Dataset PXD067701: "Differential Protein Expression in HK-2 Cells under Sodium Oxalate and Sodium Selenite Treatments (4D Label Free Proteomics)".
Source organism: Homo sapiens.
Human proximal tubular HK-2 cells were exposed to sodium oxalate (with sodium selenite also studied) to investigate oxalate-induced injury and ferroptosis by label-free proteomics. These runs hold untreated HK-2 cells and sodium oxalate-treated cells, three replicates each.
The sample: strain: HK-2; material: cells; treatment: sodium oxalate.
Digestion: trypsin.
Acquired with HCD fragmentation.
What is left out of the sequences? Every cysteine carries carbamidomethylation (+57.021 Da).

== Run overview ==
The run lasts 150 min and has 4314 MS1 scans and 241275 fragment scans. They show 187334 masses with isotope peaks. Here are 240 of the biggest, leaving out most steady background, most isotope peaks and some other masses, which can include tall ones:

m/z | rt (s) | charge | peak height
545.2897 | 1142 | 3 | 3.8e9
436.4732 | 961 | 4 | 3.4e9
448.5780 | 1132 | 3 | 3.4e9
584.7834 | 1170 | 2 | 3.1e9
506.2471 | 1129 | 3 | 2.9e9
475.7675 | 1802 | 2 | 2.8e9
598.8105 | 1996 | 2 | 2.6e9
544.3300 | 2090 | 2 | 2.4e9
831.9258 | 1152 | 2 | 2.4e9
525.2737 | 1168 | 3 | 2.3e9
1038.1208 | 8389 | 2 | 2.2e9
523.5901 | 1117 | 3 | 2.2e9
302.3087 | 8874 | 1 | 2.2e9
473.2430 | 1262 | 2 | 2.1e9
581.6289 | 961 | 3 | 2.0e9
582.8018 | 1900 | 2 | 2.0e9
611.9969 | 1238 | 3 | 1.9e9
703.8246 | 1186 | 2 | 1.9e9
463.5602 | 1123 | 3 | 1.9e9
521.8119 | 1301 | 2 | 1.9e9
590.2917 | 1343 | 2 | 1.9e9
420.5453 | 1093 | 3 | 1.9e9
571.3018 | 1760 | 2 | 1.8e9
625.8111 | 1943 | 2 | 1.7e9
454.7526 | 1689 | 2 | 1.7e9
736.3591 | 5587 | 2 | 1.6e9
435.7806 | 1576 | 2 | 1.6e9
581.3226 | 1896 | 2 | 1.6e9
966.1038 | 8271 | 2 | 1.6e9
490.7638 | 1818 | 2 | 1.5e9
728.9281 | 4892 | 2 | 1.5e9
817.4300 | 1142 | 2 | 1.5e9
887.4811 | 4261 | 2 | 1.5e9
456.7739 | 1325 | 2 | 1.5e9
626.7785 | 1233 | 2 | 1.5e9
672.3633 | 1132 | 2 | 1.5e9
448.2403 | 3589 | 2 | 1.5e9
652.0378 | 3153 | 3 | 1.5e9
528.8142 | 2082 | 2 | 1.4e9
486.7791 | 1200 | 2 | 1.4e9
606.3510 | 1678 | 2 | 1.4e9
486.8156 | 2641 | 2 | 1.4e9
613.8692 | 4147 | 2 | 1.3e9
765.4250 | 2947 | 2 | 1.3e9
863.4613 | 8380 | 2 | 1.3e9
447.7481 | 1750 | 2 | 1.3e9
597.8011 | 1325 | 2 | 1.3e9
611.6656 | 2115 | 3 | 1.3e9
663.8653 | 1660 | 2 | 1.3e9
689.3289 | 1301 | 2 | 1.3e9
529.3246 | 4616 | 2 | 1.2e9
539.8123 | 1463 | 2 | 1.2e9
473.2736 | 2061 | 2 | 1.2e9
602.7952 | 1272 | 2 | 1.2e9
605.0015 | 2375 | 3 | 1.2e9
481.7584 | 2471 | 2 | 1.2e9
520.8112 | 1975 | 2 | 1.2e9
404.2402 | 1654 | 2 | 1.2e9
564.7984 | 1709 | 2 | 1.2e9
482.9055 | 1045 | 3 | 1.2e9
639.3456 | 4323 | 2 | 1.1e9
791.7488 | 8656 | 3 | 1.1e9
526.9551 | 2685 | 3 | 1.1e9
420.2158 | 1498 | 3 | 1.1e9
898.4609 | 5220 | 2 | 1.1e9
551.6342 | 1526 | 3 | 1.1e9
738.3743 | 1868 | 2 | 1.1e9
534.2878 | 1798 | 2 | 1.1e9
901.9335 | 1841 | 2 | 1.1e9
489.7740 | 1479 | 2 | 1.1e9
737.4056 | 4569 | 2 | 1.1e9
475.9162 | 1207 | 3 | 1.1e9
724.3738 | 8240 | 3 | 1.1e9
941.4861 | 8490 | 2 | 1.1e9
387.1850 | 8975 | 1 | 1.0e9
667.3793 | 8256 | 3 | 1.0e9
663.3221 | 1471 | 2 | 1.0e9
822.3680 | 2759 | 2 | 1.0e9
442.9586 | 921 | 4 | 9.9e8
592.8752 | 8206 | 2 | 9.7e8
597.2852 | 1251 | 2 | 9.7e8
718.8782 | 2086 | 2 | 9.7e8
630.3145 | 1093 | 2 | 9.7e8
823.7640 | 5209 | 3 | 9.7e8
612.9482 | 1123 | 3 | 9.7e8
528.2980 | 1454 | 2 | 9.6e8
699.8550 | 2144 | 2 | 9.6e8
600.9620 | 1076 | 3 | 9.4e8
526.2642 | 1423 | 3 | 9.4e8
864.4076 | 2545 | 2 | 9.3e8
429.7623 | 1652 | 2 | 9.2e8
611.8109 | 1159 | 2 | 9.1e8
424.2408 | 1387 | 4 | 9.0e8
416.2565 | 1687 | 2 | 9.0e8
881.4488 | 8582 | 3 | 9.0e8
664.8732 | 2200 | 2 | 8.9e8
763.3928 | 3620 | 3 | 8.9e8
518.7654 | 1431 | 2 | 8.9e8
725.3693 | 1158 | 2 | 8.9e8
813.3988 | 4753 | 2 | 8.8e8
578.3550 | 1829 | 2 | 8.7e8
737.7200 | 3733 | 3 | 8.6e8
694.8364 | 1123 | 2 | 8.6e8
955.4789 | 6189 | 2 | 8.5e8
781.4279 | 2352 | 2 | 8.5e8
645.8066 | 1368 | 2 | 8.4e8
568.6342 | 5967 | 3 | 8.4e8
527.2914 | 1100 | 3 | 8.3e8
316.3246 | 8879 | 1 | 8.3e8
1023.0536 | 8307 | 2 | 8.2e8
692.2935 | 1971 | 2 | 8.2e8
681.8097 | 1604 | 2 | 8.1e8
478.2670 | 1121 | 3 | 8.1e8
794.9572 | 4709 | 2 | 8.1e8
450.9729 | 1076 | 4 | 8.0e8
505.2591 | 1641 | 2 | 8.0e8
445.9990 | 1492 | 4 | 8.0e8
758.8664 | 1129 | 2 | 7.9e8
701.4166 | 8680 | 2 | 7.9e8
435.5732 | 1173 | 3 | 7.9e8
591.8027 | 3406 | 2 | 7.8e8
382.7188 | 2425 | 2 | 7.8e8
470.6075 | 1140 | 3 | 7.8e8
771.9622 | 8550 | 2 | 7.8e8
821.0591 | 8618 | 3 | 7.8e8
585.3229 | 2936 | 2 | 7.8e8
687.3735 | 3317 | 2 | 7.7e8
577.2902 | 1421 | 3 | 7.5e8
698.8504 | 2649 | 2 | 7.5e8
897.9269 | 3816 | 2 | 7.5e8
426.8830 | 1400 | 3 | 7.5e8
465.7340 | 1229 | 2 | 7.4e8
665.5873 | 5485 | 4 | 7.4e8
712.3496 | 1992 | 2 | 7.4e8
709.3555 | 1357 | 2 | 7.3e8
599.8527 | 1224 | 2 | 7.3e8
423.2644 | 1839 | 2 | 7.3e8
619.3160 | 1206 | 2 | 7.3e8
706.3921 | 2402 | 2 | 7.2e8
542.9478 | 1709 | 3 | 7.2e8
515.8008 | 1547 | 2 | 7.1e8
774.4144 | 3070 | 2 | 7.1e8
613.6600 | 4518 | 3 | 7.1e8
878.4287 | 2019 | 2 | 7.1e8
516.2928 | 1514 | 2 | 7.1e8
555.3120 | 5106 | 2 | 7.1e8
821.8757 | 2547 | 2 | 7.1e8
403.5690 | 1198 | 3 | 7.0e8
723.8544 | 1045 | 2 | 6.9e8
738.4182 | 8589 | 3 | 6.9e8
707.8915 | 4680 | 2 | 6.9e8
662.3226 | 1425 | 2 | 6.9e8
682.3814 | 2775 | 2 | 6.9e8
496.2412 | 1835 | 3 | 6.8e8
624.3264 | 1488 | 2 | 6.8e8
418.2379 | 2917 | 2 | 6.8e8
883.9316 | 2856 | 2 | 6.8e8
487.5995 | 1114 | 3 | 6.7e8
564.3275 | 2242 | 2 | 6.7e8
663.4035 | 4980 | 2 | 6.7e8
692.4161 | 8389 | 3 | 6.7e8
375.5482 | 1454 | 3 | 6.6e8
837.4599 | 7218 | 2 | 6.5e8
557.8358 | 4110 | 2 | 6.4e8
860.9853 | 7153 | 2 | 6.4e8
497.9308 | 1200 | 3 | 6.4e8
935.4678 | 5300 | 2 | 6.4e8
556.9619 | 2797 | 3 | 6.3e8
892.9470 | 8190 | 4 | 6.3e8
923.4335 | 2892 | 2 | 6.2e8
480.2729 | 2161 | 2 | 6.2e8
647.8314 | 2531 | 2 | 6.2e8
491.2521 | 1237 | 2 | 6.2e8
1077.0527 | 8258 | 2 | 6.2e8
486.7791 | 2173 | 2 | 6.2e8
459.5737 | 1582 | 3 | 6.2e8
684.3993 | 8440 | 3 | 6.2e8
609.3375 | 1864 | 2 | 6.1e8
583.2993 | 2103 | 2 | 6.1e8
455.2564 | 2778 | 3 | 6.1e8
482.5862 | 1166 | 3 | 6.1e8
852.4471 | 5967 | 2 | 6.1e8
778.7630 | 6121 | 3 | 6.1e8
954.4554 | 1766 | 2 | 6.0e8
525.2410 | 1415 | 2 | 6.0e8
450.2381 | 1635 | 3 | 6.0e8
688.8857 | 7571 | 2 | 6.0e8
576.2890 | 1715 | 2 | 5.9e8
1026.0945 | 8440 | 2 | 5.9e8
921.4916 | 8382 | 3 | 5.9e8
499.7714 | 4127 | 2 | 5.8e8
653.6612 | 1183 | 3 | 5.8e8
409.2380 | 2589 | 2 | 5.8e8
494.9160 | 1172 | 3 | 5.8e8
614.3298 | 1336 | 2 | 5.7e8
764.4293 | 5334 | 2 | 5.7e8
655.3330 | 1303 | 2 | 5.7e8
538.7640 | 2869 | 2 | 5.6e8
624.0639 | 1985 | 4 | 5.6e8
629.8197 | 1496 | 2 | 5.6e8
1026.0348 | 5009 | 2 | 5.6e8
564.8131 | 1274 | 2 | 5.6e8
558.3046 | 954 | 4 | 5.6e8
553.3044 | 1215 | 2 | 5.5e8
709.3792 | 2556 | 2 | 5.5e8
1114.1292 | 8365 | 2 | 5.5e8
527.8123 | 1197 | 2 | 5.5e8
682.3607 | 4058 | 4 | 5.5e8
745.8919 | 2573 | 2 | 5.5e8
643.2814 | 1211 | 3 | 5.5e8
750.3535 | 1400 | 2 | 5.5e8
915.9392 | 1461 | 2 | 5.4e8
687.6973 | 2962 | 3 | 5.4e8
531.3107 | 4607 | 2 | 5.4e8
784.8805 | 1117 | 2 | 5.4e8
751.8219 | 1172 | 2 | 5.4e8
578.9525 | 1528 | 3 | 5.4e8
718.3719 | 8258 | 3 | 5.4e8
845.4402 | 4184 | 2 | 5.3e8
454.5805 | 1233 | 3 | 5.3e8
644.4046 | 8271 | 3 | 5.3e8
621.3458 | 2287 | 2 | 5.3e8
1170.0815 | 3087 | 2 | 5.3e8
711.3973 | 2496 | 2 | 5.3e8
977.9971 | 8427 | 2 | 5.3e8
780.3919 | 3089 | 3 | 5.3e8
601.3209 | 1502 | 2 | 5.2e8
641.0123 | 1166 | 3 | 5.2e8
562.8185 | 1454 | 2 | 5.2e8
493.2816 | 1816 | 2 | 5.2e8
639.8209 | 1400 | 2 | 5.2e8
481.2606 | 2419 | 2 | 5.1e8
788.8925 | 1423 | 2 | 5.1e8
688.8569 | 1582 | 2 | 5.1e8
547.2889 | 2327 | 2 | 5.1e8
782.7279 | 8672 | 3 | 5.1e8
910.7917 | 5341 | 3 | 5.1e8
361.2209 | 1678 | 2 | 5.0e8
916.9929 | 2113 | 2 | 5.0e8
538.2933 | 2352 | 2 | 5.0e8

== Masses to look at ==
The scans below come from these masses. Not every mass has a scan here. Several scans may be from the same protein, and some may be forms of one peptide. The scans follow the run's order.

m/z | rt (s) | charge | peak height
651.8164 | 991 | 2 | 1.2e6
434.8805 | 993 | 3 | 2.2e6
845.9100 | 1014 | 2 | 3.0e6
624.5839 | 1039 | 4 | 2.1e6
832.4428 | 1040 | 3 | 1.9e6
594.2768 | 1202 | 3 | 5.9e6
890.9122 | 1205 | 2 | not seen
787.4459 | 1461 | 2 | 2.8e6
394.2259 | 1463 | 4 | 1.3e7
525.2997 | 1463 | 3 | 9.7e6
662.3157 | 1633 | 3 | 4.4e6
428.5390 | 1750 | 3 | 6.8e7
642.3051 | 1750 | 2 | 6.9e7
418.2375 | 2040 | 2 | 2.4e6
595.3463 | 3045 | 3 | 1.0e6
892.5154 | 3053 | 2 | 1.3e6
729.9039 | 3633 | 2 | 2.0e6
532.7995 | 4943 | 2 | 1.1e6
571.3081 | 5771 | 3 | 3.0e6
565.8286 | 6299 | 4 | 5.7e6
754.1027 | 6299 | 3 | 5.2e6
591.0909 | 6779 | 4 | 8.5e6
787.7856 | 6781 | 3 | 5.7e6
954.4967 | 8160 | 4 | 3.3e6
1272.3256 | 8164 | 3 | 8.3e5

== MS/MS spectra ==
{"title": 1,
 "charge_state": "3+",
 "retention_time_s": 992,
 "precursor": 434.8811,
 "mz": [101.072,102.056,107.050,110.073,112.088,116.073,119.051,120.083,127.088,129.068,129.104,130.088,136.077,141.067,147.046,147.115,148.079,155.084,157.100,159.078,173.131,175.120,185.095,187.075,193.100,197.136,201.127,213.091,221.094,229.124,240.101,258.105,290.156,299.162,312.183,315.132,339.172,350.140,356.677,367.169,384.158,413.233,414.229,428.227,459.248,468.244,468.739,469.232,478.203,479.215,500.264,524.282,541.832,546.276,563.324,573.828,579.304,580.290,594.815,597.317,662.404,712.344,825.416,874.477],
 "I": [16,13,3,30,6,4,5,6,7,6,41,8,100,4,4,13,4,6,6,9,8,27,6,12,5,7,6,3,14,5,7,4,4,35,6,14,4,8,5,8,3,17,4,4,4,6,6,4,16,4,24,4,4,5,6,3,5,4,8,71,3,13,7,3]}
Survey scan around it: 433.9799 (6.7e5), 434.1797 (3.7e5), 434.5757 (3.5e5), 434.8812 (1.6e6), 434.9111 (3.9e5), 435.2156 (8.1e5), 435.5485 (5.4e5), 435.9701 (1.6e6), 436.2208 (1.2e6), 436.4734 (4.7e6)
Peptide call: YGEQIDPSTHR, near certain
Fragment annotation: y1 = 175.120; y2 = 312.183; y3 = 413.233; y4 = 500.264; y5 = 597.317; y5++ = 299.162; y6 = 712.344; y6++ = 356.677; y7 = 825.416; b2 = 221.094; b3 = 350.140; b4 = 478.203; y2-NH3++ = 148.079; y5-H2O = 579.304; y5-NH3 = 580.290; y5-H2O++ = 290.156; y8-H2O++ = 468.244; y8-NH3++ = 468.739; a2 = 193.100; int. PS-CO = 157.100; int. GE-CO = 159.078; int. PS = 185.095; int. GE = 187.075; int. DP = 213.091; int. GEQ = 315.132; Imm-Q = 101.072; Imm-E = 102.056; Imm-H = 110.073; Imm-R-NH3 = 112.088; Imm-Y = 136.077

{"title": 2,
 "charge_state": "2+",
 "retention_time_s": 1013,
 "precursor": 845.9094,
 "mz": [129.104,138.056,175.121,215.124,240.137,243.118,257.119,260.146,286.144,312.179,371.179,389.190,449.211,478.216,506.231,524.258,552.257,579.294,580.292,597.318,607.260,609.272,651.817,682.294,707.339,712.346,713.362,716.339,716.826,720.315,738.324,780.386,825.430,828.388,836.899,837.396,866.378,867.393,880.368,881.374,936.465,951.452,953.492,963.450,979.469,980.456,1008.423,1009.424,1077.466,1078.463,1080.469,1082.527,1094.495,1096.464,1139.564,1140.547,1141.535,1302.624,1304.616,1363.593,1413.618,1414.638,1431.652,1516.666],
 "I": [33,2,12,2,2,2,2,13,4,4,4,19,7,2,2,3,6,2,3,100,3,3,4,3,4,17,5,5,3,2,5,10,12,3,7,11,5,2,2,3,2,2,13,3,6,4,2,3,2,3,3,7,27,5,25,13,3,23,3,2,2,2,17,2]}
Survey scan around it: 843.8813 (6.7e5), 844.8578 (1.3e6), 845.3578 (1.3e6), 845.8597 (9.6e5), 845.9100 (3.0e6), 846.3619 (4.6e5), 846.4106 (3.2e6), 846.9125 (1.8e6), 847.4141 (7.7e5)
Against scan 1, the neutral mass is about 388.18 Da heavier. The peaks in common include scan 1's y1, y2, y5, y6 and y7. Moved by the same mass: scan 1's b2 to 609.272 (b5 here), b3 to 738.324 (b6 here), b4 to 866.378 (b7 here).
Peptide call: MKEYGEQIDPSTHR, near certain
Fragment annotation: y1 = 175.121; y2 = 312.179; y5 = 597.318; y6 = 712.346; y7 = 825.430; y8 = 953.492; y9 = 1082.527; y10 = 1139.564; y11 = 1302.624; y11++ = 651.817; y12 = 1431.652; y12++ = 716.339; y13++ = 780.386; b2 = 260.146; b3 = 389.190; b4 = 552.257; b5 = 609.272; b6 = 738.324; b7 = 866.378; b8 = 979.469; b9 = 1094.495; y5-NH3 = 580.292; y8-NH3 = 936.465; y12-NH3 = 1414.638; y12-H2O++ = 707.339; b2-NH3 = 243.118; b3-H2O = 371.179; b6-H2O = 720.315; b9-NH3 = 1077.466; a4 = 524.258; parent-H2O++ = 836.899; parent-NH3++ = 837.396; int. PST = 286.144; b9-NH3 iso1 = 1078.463

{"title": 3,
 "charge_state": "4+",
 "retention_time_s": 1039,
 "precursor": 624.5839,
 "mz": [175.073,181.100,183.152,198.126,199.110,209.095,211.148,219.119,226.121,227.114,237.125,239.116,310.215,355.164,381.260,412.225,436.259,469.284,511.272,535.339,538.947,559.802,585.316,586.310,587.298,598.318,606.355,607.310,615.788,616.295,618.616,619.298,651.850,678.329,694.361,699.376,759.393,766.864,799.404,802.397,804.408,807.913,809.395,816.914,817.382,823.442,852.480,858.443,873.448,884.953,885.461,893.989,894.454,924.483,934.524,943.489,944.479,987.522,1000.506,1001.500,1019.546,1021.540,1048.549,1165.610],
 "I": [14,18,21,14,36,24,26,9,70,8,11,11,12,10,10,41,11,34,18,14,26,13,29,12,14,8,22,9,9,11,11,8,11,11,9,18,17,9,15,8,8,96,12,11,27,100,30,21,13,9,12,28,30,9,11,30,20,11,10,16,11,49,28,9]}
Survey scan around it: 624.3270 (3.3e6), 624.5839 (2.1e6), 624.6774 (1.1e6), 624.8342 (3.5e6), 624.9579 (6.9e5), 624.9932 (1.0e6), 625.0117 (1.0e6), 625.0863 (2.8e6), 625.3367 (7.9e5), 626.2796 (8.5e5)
Peptide call: SSPQPLVATPSQHHQQQQQQIK, very likely
Fragment annotation: y9 = 1165.610; y10++ = 651.850; y12++ = 759.393; y13++ = 807.913; y13+++ = 538.947; y14++ = 858.443; y16++ = 943.489; y18++ = 1048.549; y18+++ = 699.376; b2 = 175.073; y13-NH3++ = 799.404; y15-H2O++ = 884.953; int. PLV = 310.215; int. PQPL = 436.259; y15-H2O++ iso1 = 885.461

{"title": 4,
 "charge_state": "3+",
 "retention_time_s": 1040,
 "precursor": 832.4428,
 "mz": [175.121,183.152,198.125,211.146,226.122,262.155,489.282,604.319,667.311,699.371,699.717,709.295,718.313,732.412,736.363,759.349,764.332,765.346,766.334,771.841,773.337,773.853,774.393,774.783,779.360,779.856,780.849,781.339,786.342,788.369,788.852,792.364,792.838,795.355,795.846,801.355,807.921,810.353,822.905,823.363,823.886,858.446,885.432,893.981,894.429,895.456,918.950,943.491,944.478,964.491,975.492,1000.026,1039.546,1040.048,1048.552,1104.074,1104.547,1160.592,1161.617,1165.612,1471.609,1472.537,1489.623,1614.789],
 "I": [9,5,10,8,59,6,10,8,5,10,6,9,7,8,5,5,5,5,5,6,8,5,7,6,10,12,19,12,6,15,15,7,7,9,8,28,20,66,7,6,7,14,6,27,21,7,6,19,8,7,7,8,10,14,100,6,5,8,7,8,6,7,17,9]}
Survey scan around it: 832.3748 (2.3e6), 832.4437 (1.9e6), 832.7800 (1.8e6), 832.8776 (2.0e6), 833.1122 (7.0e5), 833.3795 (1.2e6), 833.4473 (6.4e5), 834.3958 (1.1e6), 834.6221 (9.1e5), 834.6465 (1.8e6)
Same neutral mass as scan 3, at another charge and at about the same time. Recurring here: that scan's y9, y13++, y14++, y16++ and y18++.
Peptide call: SSPQPLVATPSQHHQQQQQQIK, very likely
Fragment annotation: y9 = 1165.612; y13 = 1614.789; y13++ = 807.921; y14++ = 858.446; y16++ = 943.491; y17++ = 1000.026; y18++ = 1048.552; y15-NH3++ = 885.432; y18-H2O++ = 1039.546; y18-NH3++ = 1040.048; y19-NH3++ = 1104.074

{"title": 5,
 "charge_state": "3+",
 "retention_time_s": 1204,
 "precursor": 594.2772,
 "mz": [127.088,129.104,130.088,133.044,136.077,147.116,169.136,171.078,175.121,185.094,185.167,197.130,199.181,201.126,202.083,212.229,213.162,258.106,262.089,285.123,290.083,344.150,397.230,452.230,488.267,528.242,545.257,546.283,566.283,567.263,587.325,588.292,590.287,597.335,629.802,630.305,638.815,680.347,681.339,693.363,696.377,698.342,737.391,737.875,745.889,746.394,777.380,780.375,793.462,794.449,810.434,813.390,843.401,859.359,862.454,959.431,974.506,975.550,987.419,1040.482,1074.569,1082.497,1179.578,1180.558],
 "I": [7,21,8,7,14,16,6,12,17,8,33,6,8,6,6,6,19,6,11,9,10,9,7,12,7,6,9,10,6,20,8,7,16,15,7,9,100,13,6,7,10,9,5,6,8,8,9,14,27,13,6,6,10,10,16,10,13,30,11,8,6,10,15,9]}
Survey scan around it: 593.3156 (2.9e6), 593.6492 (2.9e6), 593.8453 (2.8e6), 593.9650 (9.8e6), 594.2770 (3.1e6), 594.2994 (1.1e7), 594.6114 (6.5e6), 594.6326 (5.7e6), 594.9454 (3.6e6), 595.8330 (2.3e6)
Peptide call: GGSTSDPPSSQSFSFHR, very likely
Fragment annotation: y1 = 175.121; y4 = 546.283; y5 = 693.363; y6 = 780.375; y9 = 1082.497; y10 = 1179.578; y10++ = 590.287; y11++ = 638.815; b3 = 202.083; y11-H2O++ = 629.802; y11-NH3++ = 630.305; b4-H2O = 285.123

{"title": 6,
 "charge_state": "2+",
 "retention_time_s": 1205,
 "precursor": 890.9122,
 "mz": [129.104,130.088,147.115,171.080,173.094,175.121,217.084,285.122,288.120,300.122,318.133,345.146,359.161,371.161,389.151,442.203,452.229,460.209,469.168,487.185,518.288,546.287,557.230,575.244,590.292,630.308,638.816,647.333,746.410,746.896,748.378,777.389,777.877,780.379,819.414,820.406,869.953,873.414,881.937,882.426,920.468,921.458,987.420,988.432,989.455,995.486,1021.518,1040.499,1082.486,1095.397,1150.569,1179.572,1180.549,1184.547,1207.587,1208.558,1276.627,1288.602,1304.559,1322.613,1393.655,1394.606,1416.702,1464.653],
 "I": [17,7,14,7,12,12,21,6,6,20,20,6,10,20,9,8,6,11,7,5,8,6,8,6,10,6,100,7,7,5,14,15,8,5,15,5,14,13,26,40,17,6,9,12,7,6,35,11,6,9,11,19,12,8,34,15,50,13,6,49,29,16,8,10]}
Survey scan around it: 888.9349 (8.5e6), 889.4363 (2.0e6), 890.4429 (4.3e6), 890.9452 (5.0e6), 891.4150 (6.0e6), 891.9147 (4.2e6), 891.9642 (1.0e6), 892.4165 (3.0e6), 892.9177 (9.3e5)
Same neutral mass as scan 5, at another charge and at about the same time. Shared peaks include that scan's y1, y4, y6, y10, y10++ and y11++.
Peptide call: GGSTSDPPSSQSFSFHR, very likely
Fragment annotation: y1 = 175.121; y4 = 546.287; y6 = 780.379; y8 = 995.486; y10 = 1179.572; y10++ = 590.292; y11 = 1276.627; y11++ = 638.816; y11-NH3++ = 630.308; b4-H2O = 285.122; b6-H2O = 487.185; b14-H2O = 1304.559; int. SDP = 300.122

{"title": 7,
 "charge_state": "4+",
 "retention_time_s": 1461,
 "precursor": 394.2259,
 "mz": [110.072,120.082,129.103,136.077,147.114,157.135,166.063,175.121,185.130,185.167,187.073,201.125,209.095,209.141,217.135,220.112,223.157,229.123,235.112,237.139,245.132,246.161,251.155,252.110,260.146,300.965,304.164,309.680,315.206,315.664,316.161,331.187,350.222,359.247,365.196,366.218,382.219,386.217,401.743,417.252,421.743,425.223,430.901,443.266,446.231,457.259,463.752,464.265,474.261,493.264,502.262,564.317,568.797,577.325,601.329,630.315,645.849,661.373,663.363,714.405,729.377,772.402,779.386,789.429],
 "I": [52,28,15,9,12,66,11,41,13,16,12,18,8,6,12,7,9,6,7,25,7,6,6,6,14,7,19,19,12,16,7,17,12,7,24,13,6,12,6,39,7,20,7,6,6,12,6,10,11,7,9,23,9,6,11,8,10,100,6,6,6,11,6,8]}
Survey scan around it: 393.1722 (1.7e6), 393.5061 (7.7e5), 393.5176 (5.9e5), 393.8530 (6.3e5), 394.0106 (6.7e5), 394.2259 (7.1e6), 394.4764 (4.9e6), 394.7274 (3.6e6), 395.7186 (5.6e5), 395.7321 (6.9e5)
Peptide call: AIVHINHQPFLER, near certain
Fragment annotation: y1 = 175.121; y2 = 304.164; y3 = 417.252; y4 = 564.317; y5 = 661.373; y5++ = 331.187; y6 = 789.429; y7++ = 463.752; y9++ = 577.325; y10++ = 645.849; y10+++ = 430.901; b2 = 185.130; b8++ = 457.259; y6-NH3 = 772.402; y6-H2O++ = 386.217; y9-NH3++ = 568.797; a2 = 157.135; int. VH-CO = 209.141; int. PF-CO = 217.135; int. HI-CO = 223.157; int. VH = 237.139; int. PF = 245.132; int. HI = 251.155; int. NH = 252.110; int. IVH = 350.222; int. HIN = 365.196; int. VHIN = 464.265; Imm-H = 110.072; Imm-F = 120.082

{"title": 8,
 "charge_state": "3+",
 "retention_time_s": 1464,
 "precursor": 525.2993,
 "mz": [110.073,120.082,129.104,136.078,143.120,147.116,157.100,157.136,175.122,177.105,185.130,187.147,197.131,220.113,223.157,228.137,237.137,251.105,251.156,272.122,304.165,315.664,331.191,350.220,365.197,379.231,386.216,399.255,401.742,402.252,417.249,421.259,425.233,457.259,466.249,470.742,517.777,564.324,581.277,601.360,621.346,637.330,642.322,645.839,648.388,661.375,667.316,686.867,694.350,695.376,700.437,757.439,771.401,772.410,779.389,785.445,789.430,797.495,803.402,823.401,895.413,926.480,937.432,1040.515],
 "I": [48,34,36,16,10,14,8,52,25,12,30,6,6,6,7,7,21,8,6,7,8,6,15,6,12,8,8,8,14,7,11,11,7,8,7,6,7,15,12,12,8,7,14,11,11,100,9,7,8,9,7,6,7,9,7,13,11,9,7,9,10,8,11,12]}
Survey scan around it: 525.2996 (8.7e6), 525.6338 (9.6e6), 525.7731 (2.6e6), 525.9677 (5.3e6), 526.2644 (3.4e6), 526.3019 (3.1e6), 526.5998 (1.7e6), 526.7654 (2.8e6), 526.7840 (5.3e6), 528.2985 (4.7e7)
The same neutral mass as scan 7, at another charge and at about the same time. Shared peaks include that scan's y1, y2, y3, y4, y5, y5++, y6 and y10++.
Peptide call: AIVHINHQPFLER, near certain
Fragment annotation: y1 = 175.122; y2 = 304.165; y3 = 417.249; y4 = 564.324; y5 = 661.375; y5++ = 331.191; y6 = 789.430; y7 = 926.480; y8 = 1040.515; y10++ = 645.839; y11++ = 695.376; b2 = 185.130; b4 = 421.259; b6 = 648.388; b7 = 785.445; b8++ = 457.259; y6-NH3 = 772.410; y6-H2O++ = 386.216; y10-NH3++ = 637.330; y11-NH3++ = 686.867; a2 = 157.136; int. IN = 228.137; int. VH = 237.137; int. IVH = 350.220; int. HIN = 365.197; Imm-H = 110.073; Imm-F = 120.082

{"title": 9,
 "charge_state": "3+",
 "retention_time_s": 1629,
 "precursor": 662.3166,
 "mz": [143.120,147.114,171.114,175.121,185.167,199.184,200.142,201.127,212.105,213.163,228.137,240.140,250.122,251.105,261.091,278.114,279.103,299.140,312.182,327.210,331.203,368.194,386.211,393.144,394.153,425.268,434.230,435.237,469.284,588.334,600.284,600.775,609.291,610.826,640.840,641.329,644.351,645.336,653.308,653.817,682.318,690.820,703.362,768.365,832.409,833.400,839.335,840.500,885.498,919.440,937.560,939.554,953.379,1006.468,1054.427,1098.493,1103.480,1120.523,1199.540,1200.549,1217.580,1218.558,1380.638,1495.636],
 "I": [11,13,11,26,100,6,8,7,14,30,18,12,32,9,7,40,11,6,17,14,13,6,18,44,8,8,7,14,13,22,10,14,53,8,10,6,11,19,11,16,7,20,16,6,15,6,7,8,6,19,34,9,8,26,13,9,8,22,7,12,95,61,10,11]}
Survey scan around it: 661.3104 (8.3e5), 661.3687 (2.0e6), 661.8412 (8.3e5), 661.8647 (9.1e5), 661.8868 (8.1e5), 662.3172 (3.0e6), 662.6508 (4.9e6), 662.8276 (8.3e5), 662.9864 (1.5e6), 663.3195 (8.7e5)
Peptide call: VINYDYPNSSEDYIHR, near certain
Fragment annotation: y1 = 175.121; y2 = 312.182; y3 = 425.268; y4 = 588.334; y5 = 703.362; y6 = 832.409; y7 = 919.440; y8 = 1006.468; y9 = 1120.523; y10 = 1217.580; y10++ = 609.291; y11 = 1380.638; y11++ = 690.820; b2 = 213.163; b3 = 327.210; b6 = 768.365; y9-NH3 = 1103.480; y10-NH3 = 1200.549; y10-H2O++ = 600.284; y10-NH3++ = 600.775; y11-NH3++ = 682.318; a2 = 185.167; int. PNS = 299.140; int. NYD = 393.144

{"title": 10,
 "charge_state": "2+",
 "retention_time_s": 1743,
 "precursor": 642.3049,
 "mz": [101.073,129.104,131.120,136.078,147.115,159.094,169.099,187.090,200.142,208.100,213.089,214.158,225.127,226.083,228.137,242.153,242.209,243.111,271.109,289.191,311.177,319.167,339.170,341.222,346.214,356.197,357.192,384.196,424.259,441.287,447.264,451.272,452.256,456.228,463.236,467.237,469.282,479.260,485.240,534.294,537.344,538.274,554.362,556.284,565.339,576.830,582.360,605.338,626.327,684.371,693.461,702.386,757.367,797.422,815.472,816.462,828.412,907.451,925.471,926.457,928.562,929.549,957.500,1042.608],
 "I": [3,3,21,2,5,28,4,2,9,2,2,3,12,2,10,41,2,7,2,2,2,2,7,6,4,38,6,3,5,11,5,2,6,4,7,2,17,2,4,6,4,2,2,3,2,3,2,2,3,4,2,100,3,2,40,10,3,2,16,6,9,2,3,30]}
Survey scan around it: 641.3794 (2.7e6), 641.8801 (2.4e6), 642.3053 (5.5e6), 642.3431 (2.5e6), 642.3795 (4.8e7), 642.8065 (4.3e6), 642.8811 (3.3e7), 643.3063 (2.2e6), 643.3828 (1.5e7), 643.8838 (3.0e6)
Peptide call: DGWPAMGIHGDK, very likely
Fragment annotation: y1 = 147.115; y3 = 319.167; y4 = 456.228; y6 = 626.327; y7 = 757.367; y8 = 828.412; y9 = 925.471; y9++ = 463.236; y10++ = 556.284; y1-H2O = 129.104; y9-H2O = 907.451; Imm-W = 159.094

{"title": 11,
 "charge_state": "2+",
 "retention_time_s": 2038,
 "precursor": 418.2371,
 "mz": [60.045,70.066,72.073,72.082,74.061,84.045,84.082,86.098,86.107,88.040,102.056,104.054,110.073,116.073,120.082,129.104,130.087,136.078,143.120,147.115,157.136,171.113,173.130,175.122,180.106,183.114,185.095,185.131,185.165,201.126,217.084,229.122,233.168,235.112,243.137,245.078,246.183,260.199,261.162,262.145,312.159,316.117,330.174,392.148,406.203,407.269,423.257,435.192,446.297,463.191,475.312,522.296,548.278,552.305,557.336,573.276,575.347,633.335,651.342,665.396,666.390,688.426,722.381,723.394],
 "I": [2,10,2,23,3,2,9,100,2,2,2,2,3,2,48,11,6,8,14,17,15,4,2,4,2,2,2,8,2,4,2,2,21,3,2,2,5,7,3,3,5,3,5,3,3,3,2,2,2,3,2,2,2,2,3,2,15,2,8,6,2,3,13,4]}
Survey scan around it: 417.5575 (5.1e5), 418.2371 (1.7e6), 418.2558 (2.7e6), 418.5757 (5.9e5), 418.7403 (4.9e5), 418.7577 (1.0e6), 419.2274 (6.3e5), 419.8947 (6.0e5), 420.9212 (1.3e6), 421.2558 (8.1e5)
Peptide call: LAEDFLK, near certain
Fragment annotation: y1 = 147.115; y2 = 260.199; y3 = 407.269; y4 = 522.296; y5 = 651.342; y6 = 722.381; b2 = 185.131; y1-H2O = 129.104; y1-NH3 = 130.087; y5-H2O = 633.335; a2 = 157.136; int. ED-CO = 217.084; int. FL-CO = 233.168; int. ED = 245.078; int. FL = 261.162; int. AED = 316.117; int. EDF = 392.148; int. AEDF = 463.191; Imm-E-H2O = 84.045; Imm-K-NH3 = 84.082; Imm-L/I = 86.098; Imm-D = 88.040; Imm-E = 102.056; Imm-F = 120.082

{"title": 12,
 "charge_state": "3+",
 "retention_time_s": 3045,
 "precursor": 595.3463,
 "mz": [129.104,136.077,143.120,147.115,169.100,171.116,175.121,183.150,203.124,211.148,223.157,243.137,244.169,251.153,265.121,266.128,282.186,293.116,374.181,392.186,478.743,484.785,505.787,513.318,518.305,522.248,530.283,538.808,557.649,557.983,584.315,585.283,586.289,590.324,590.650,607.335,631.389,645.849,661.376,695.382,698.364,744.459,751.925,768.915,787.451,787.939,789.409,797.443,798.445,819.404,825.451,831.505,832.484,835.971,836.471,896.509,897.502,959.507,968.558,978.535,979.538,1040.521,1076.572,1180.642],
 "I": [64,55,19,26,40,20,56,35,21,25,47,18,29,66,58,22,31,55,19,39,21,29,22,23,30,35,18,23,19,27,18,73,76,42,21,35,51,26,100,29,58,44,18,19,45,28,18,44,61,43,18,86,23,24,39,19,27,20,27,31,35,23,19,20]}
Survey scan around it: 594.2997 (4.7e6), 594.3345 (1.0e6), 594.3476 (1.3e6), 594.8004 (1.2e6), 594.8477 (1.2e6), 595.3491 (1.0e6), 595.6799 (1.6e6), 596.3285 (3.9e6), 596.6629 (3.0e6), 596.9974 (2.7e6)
Against scan 8, the neutral mass is about 210.14 Da heavier. The peaks in common include scan 8's y1, y5, y10++ and y11++.
Peptide call: LPAIVHINHQPFLER, near certain
Fragment annotation: y1 = 175.121; y5 = 661.376; y10++ = 645.849; y11++ = 695.382; y12++ = 751.925; y13++ = 787.451; y14++ = 835.971; y14+++ = 557.649; b2 = 211.148; b3 = 282.186; a2 = 183.150; y14+++ iso1 = 557.983; y14++ iso1 = 836.471

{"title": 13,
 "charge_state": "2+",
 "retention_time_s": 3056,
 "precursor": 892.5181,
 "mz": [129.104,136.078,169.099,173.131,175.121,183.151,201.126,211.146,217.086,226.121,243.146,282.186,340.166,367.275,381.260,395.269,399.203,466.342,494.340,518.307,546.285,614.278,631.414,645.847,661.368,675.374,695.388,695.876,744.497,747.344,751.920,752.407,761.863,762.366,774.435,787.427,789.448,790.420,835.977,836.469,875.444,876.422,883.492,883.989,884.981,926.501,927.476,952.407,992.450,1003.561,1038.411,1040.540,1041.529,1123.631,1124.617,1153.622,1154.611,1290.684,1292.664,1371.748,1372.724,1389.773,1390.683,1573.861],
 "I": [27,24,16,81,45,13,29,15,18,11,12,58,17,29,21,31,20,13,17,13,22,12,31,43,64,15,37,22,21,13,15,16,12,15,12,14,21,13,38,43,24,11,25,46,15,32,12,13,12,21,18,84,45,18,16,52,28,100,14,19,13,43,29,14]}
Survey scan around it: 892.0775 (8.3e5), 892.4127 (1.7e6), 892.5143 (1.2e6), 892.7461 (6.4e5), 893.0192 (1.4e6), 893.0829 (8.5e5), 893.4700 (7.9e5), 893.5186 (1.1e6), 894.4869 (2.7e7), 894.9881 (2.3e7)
Same neutral mass as scan 12, in a different charge state and at about the same time. Shared peaks include that scan's b2, b3, y1, y5, y10++, y11++, y12++ and y14++.
Peptide call: LPAIVHINHQPFLER, near certain
Fragment annotation: y1 = 175.121; y5 = 661.368; y6 = 789.448; y7 = 926.501; y8 = 1040.540; y9 = 1153.622; y10 = 1290.684; y10++ = 645.847; y11 = 1389.773; y11++ = 695.388; y12++ = 751.920; y13 = 1573.861; y13++ = 787.427; y14++ = 835.977; b2 = 211.146; b3 = 282.186; b4 = 395.269; b5 = 494.340; b7 = 744.497; b10 = 1123.631; y11-H2O = 1371.748; y11-NH3 = 1372.724; b12-H2O++ = 675.374; a2 = 183.151; a4 = 367.275; a5 = 466.342; parent-H2O++ = 883.492; parent-NH3++ = 883.989; int. PA = 169.099; int. QP = 226.121

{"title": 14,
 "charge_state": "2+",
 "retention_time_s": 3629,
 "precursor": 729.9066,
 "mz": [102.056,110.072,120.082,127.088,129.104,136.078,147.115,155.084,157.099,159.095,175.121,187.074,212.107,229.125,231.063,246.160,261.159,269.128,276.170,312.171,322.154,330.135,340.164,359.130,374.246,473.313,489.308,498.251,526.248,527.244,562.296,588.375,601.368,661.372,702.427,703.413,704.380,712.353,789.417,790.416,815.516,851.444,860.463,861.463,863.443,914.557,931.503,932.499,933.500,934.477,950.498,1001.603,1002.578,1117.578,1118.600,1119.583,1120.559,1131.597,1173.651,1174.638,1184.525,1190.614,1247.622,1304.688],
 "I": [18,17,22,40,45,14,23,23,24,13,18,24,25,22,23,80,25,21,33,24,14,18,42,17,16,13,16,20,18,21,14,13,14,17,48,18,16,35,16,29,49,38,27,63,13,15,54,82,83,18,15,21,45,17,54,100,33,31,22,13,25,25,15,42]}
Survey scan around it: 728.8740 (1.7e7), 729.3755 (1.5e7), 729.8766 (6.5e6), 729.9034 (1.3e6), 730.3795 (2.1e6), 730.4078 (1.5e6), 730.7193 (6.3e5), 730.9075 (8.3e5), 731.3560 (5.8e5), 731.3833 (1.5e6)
Peptide call: VGEGDSVITQVLNK, very likely
Fragment annotation: y1 = 147.115; y2 = 261.159; y3 = 374.246; y4 = 473.313; y5 = 601.368; y6 = 702.427; y7 = 815.516; y8 = 914.557; y9 = 1001.603; y11 = 1173.651; b2 = 157.099; a2 = 129.104; Imm-E = 102.056

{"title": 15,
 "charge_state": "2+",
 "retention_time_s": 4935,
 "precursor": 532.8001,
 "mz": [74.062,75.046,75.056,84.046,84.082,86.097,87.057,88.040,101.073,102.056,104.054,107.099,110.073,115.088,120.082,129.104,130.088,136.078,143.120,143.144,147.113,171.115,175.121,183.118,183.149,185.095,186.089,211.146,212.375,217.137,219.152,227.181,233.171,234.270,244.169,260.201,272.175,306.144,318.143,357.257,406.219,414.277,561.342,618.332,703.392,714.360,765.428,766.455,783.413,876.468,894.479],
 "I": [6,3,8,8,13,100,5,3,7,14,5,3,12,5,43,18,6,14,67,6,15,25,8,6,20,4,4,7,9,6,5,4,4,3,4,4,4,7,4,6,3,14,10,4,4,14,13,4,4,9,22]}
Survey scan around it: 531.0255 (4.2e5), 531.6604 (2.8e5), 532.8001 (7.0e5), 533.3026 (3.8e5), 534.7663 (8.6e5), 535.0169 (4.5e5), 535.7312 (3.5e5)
Peptide call: GIEGFFGPLK, near certain
Fragment annotation: y1 = 147.113; y2 = 260.201; y3 = 357.257; y4 = 414.277; y5 = 561.342; y7 = 765.428; y8 = 894.479; b2 = 171.115; y1-H2O = 129.104; y1-NH3 = 130.088; y8-H2O = 876.468; a2 = 143.120; int. PL-CO = 183.149; int. PL = 211.146; Imm-E-H2O = 84.046; Imm-K-NH3 = 84.082; Imm-L/I = 86.097; Imm-E = 102.056; Imm-F = 120.082

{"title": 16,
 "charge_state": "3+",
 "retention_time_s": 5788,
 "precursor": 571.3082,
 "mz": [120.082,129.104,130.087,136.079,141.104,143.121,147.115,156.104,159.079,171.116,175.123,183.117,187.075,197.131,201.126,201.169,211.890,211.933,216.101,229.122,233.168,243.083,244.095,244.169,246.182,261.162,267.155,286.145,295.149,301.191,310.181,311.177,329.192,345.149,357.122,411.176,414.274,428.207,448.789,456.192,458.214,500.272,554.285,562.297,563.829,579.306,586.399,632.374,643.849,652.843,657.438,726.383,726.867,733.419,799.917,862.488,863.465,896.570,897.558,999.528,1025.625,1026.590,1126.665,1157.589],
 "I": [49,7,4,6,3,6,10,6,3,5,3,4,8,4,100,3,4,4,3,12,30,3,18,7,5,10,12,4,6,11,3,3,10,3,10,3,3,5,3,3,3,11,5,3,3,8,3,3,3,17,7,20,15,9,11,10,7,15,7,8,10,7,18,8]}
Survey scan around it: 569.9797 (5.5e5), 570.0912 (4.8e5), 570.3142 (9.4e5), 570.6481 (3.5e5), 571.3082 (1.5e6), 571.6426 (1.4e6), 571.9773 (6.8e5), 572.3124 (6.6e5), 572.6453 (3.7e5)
Peptide call: IFFFGTHETAFLGPK, near certain
Fragment annotation: y1 = 147.115; y2 = 244.169; y3 = 301.191; y4 = 414.274; y6 = 632.374; y7 = 733.419; y8 = 862.488; y9 = 999.528; y9++ = 500.272; y11 = 1157.589; y11++ = 579.306; y12++ = 652.843; y13++ = 726.383; y14++ = 799.917; b2 = 261.162; y1-H2O = 129.104; y1-NH3 = 130.087; y12-H2O++ = 643.849; a2 = 233.168; Imm-F = 120.082

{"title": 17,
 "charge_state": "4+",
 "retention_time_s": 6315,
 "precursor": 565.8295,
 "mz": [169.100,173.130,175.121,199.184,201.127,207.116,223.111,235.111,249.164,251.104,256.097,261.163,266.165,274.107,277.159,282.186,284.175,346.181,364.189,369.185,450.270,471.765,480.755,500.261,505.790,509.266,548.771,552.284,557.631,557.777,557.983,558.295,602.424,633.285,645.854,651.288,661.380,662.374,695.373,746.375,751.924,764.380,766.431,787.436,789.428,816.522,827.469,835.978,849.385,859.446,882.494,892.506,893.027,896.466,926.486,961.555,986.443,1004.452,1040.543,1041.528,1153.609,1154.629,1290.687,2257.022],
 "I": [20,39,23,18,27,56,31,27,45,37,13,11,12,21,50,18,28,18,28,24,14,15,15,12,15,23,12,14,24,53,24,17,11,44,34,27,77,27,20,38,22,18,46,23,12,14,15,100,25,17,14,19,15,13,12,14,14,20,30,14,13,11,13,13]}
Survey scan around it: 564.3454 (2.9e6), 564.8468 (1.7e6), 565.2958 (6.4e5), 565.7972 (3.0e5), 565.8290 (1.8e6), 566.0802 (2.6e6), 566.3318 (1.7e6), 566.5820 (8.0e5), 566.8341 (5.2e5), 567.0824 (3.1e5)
Relative to scan 13, the neutral mass is about 476.27 Da heavier. Shared peaks include that scan's y8, y9, y10, y10++, y11++, y12++, y13++ and y14++.
Peptide call: LSYLLPAIVHINHQPFLER, near certain
Fragment annotation: y1 = 175.121; y5 = 661.380; y6 = 789.428; y7 = 926.486; y8 = 1040.543; y9 = 1153.609; y10 = 1290.687; y10++ = 645.854; y11++ = 695.373; y12++ = 751.924; y13++ = 787.436; y14++ = 835.978; y15++ = 892.506; b2 = 201.127; b3 = 364.189; y14-NH3++ = 827.469; b3-H2O = 346.181; a2 = 173.130; int. LPA = 282.186

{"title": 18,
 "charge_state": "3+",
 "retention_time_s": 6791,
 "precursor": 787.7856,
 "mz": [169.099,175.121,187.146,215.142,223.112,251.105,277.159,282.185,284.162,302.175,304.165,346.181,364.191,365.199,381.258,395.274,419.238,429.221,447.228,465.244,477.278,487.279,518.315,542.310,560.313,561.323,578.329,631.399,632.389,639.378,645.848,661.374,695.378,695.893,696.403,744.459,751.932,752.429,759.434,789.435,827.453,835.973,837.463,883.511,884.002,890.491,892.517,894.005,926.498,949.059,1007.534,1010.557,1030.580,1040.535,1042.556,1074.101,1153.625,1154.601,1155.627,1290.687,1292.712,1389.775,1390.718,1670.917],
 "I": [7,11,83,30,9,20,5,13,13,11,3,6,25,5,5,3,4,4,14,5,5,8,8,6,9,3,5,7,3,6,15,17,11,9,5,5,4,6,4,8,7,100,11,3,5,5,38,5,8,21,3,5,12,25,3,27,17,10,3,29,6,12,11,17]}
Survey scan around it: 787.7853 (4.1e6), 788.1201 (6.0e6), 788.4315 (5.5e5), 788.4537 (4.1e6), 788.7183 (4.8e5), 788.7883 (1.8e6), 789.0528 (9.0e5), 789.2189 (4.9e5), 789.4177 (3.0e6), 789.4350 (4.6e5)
Relative to scan 17, the neutral mass is about 101.05 Da heavier. Shared peaks include scan 17's y8, y9, y10, y10++, y11++, y12++, y14++ and y15++. Shifted by that mass: that scan's b2 to 302.175 (b3 here), b3 to 465.244 (b4 here).
Peptide call: TLSYLLPAIVHINHQPFLER, near certain
Fragment annotation: y1 = 175.121; y2 = 304.165; y5 = 661.374; y6 = 789.435; y7 = 926.498; y8 = 1040.535; y9 = 1153.625; y10 = 1290.687; y10++ = 645.848; y11 = 1389.775; y11++ = 695.378; y12++ = 751.932; y14 = 1670.917; y14++ = 835.973; y15++ = 892.517; y16++ = 949.059; y17++ = 1030.580; y18++ = 1074.101; b2 = 215.142; b3 = 302.175; b4 = 465.244; b5 = 578.329; y14-NH3++ = 827.453; y15-H2O++ = 883.511; y15-NH3++ = 884.002; b3-H2O = 284.162; b4-H2O = 447.228; b5-H2O = 560.313; a2 = 187.146; int. PA = 169.099; int. SY-CO = 223.112; int. SY = 251.105; int. YL = 277.159; int. LPA = 282.185; int. LSY-H2O = 346.181; int. LSY = 364.191; int. HIN = 365.199; int. LSYL = 477.278; int. PAIVH = 518.315; int. PAIVHI = 631.399; y12++ iso1 = 752.429

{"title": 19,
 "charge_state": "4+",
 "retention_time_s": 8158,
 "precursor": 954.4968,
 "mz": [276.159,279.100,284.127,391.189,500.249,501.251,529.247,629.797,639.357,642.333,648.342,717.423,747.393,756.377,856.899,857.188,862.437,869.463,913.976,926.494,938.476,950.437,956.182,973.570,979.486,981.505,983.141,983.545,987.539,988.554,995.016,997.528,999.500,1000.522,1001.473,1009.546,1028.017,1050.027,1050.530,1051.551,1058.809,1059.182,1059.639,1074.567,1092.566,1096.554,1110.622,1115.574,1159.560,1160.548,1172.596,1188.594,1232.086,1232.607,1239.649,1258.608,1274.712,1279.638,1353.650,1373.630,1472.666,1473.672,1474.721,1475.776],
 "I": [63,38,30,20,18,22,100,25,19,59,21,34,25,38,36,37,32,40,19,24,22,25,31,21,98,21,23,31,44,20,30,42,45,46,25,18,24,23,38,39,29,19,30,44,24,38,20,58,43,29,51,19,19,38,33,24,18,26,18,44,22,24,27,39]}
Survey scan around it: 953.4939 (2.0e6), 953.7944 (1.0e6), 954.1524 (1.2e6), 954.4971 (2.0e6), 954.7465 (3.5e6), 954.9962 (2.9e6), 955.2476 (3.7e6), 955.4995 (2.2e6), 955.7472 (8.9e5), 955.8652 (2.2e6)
Peptide call: DYIHINIGALELSANHNILQIVDVCHDVEKDEK, near certain
Fragment annotation: y2 = 276.159; y3 = 391.189; y6 = 747.393; y7 = 862.437; y8 = 999.500; y8++ = 500.249; y10 = 1258.608; y10++ = 629.797; y11 = 1373.630; y12 = 1472.666; y15++ = 913.976; y20++ = 1188.594; y21++ = 1232.086; b2 = 279.100; b4 = 529.247; b5 = 642.333; b6 = 756.377; b7 = 869.463; b8 = 926.494; b9 = 997.528; b10 = 1110.622; b11 = 1239.649; b17++ = 938.476; b18++ = 995.016; b19++ = 1051.551; b20++ = 1115.574; y22-H2O++ = 1279.638; a4 = 501.251; y12 iso1 = 1473.672

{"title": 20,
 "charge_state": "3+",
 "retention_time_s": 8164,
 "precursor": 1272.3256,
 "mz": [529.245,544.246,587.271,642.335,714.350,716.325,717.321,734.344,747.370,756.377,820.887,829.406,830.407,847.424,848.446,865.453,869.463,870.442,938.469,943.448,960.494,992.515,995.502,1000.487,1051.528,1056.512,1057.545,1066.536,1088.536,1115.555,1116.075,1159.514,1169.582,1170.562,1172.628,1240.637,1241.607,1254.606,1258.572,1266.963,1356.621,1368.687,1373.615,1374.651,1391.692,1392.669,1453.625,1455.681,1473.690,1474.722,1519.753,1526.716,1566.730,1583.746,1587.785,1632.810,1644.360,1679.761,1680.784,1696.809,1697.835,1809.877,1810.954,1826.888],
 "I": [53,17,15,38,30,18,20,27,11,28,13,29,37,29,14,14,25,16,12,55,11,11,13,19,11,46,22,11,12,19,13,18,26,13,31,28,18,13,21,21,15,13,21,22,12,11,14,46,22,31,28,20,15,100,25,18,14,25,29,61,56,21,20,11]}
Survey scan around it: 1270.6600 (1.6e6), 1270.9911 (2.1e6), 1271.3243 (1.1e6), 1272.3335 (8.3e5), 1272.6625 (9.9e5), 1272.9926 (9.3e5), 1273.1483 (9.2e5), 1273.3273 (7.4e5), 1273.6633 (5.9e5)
The same neutral mass as scan 19, in a different charge state and at about the same time. Shared peaks include that scan's b4, b5, b6, b7, b17++ and y11.
Peptide call: DYIHINIGALELSANHNILQIVDVCHDVEKDEK, very likely
Fragment annotation: y9 = 1159.514; y10 = 1258.572; y11 = 1373.615; y15 = 1826.888; b4 = 529.245; b5 = 642.335; b6 = 756.377; b7 = 869.463; b17++ = 938.469; y12-NH3 = 1455.681; y14-NH3 = 1696.809; y15-NH3 = 1809.877

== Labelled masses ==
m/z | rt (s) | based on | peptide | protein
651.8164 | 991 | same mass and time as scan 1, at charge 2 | YGEQIDPSTHR | CNPY2
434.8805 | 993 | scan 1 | YGEQIDPSTHR | CNPY2
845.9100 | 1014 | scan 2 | MKEYGEQIDPSTHR | CNPY2
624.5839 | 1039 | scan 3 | SSPQPLVATPSQHHQQQQQQIK | CXXC1
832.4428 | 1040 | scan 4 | SSPQPLVATPSQHHQQQQQQIK | CXXC1
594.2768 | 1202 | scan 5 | GGSTSDPPSSQSFSFHR | SNTB1
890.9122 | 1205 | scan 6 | GGSTSDPPSSQSFSFHR | SNTB1
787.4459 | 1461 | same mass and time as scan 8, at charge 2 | AIVHINHQPFLER | DDX5
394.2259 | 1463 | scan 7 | AIVHINHQPFLER | DDX5
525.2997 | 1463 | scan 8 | AIVHINHQPFLER | DDX5
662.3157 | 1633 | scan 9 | VINYDYPNSSEDYIHR | DDX5
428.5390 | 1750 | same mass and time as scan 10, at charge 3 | DGWPAMGIHGDK | DDX5
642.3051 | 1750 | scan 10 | DGWPAMGIHGDK | DDX5
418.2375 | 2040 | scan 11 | LAEDFLK | DDX5
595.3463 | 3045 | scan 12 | LPAIVHINHQPFLER | DDX5
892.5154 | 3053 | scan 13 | LPAIVHINHQPFLER | DDX5
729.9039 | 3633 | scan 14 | VGEGDSVITQVLNK | PSIP1
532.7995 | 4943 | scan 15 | GIEGFFGPLK | SEL1L3
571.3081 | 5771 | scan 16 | IFFFGTHETAFLGPK | PSIP1 (or a close relative)
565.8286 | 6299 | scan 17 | LSYLLPAIVHINHQPFLER | DDX5
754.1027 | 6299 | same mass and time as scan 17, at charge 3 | LSYLLPAIVHINHQPFLER | DDX5
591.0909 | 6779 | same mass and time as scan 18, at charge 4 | TLSYLLPAIVHINHQPFLER | DDX5
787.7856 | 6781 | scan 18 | TLSYLLPAIVHINHQPFLER | DDX5
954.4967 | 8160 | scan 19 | DYIHINIGALELSANHNILQIVDVCHDVEKDEK | DDX5
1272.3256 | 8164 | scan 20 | DYIHINIGALELSANHNILQIVDVCHDVEKDEK | DDX5

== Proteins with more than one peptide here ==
- Scans 1 and 2: 2 peptides of Protein canopy homolog 2 (CNPY2, Q9Y2B0). These scans cover residues 89-102 of its 182 residues.
- Scans 7, 8, 9, 10, 11, 12, 13, 17, 18, 19 and 20: 8 peptides of Probable ATP-dependent RNA helicase DDX5 (DDX5, P17844). These scans cover residues 145-164, 289-328, 364-375 and 413-428 of its 614 residues.
- Scans 14 and 16: 2 peptides of PC4 and SFRS1-interacting protein (PSIP1, O75475). These scans cover residues 42-56 and 429-442 of its 530 residues. 1 of the peptides could also come from a close relative.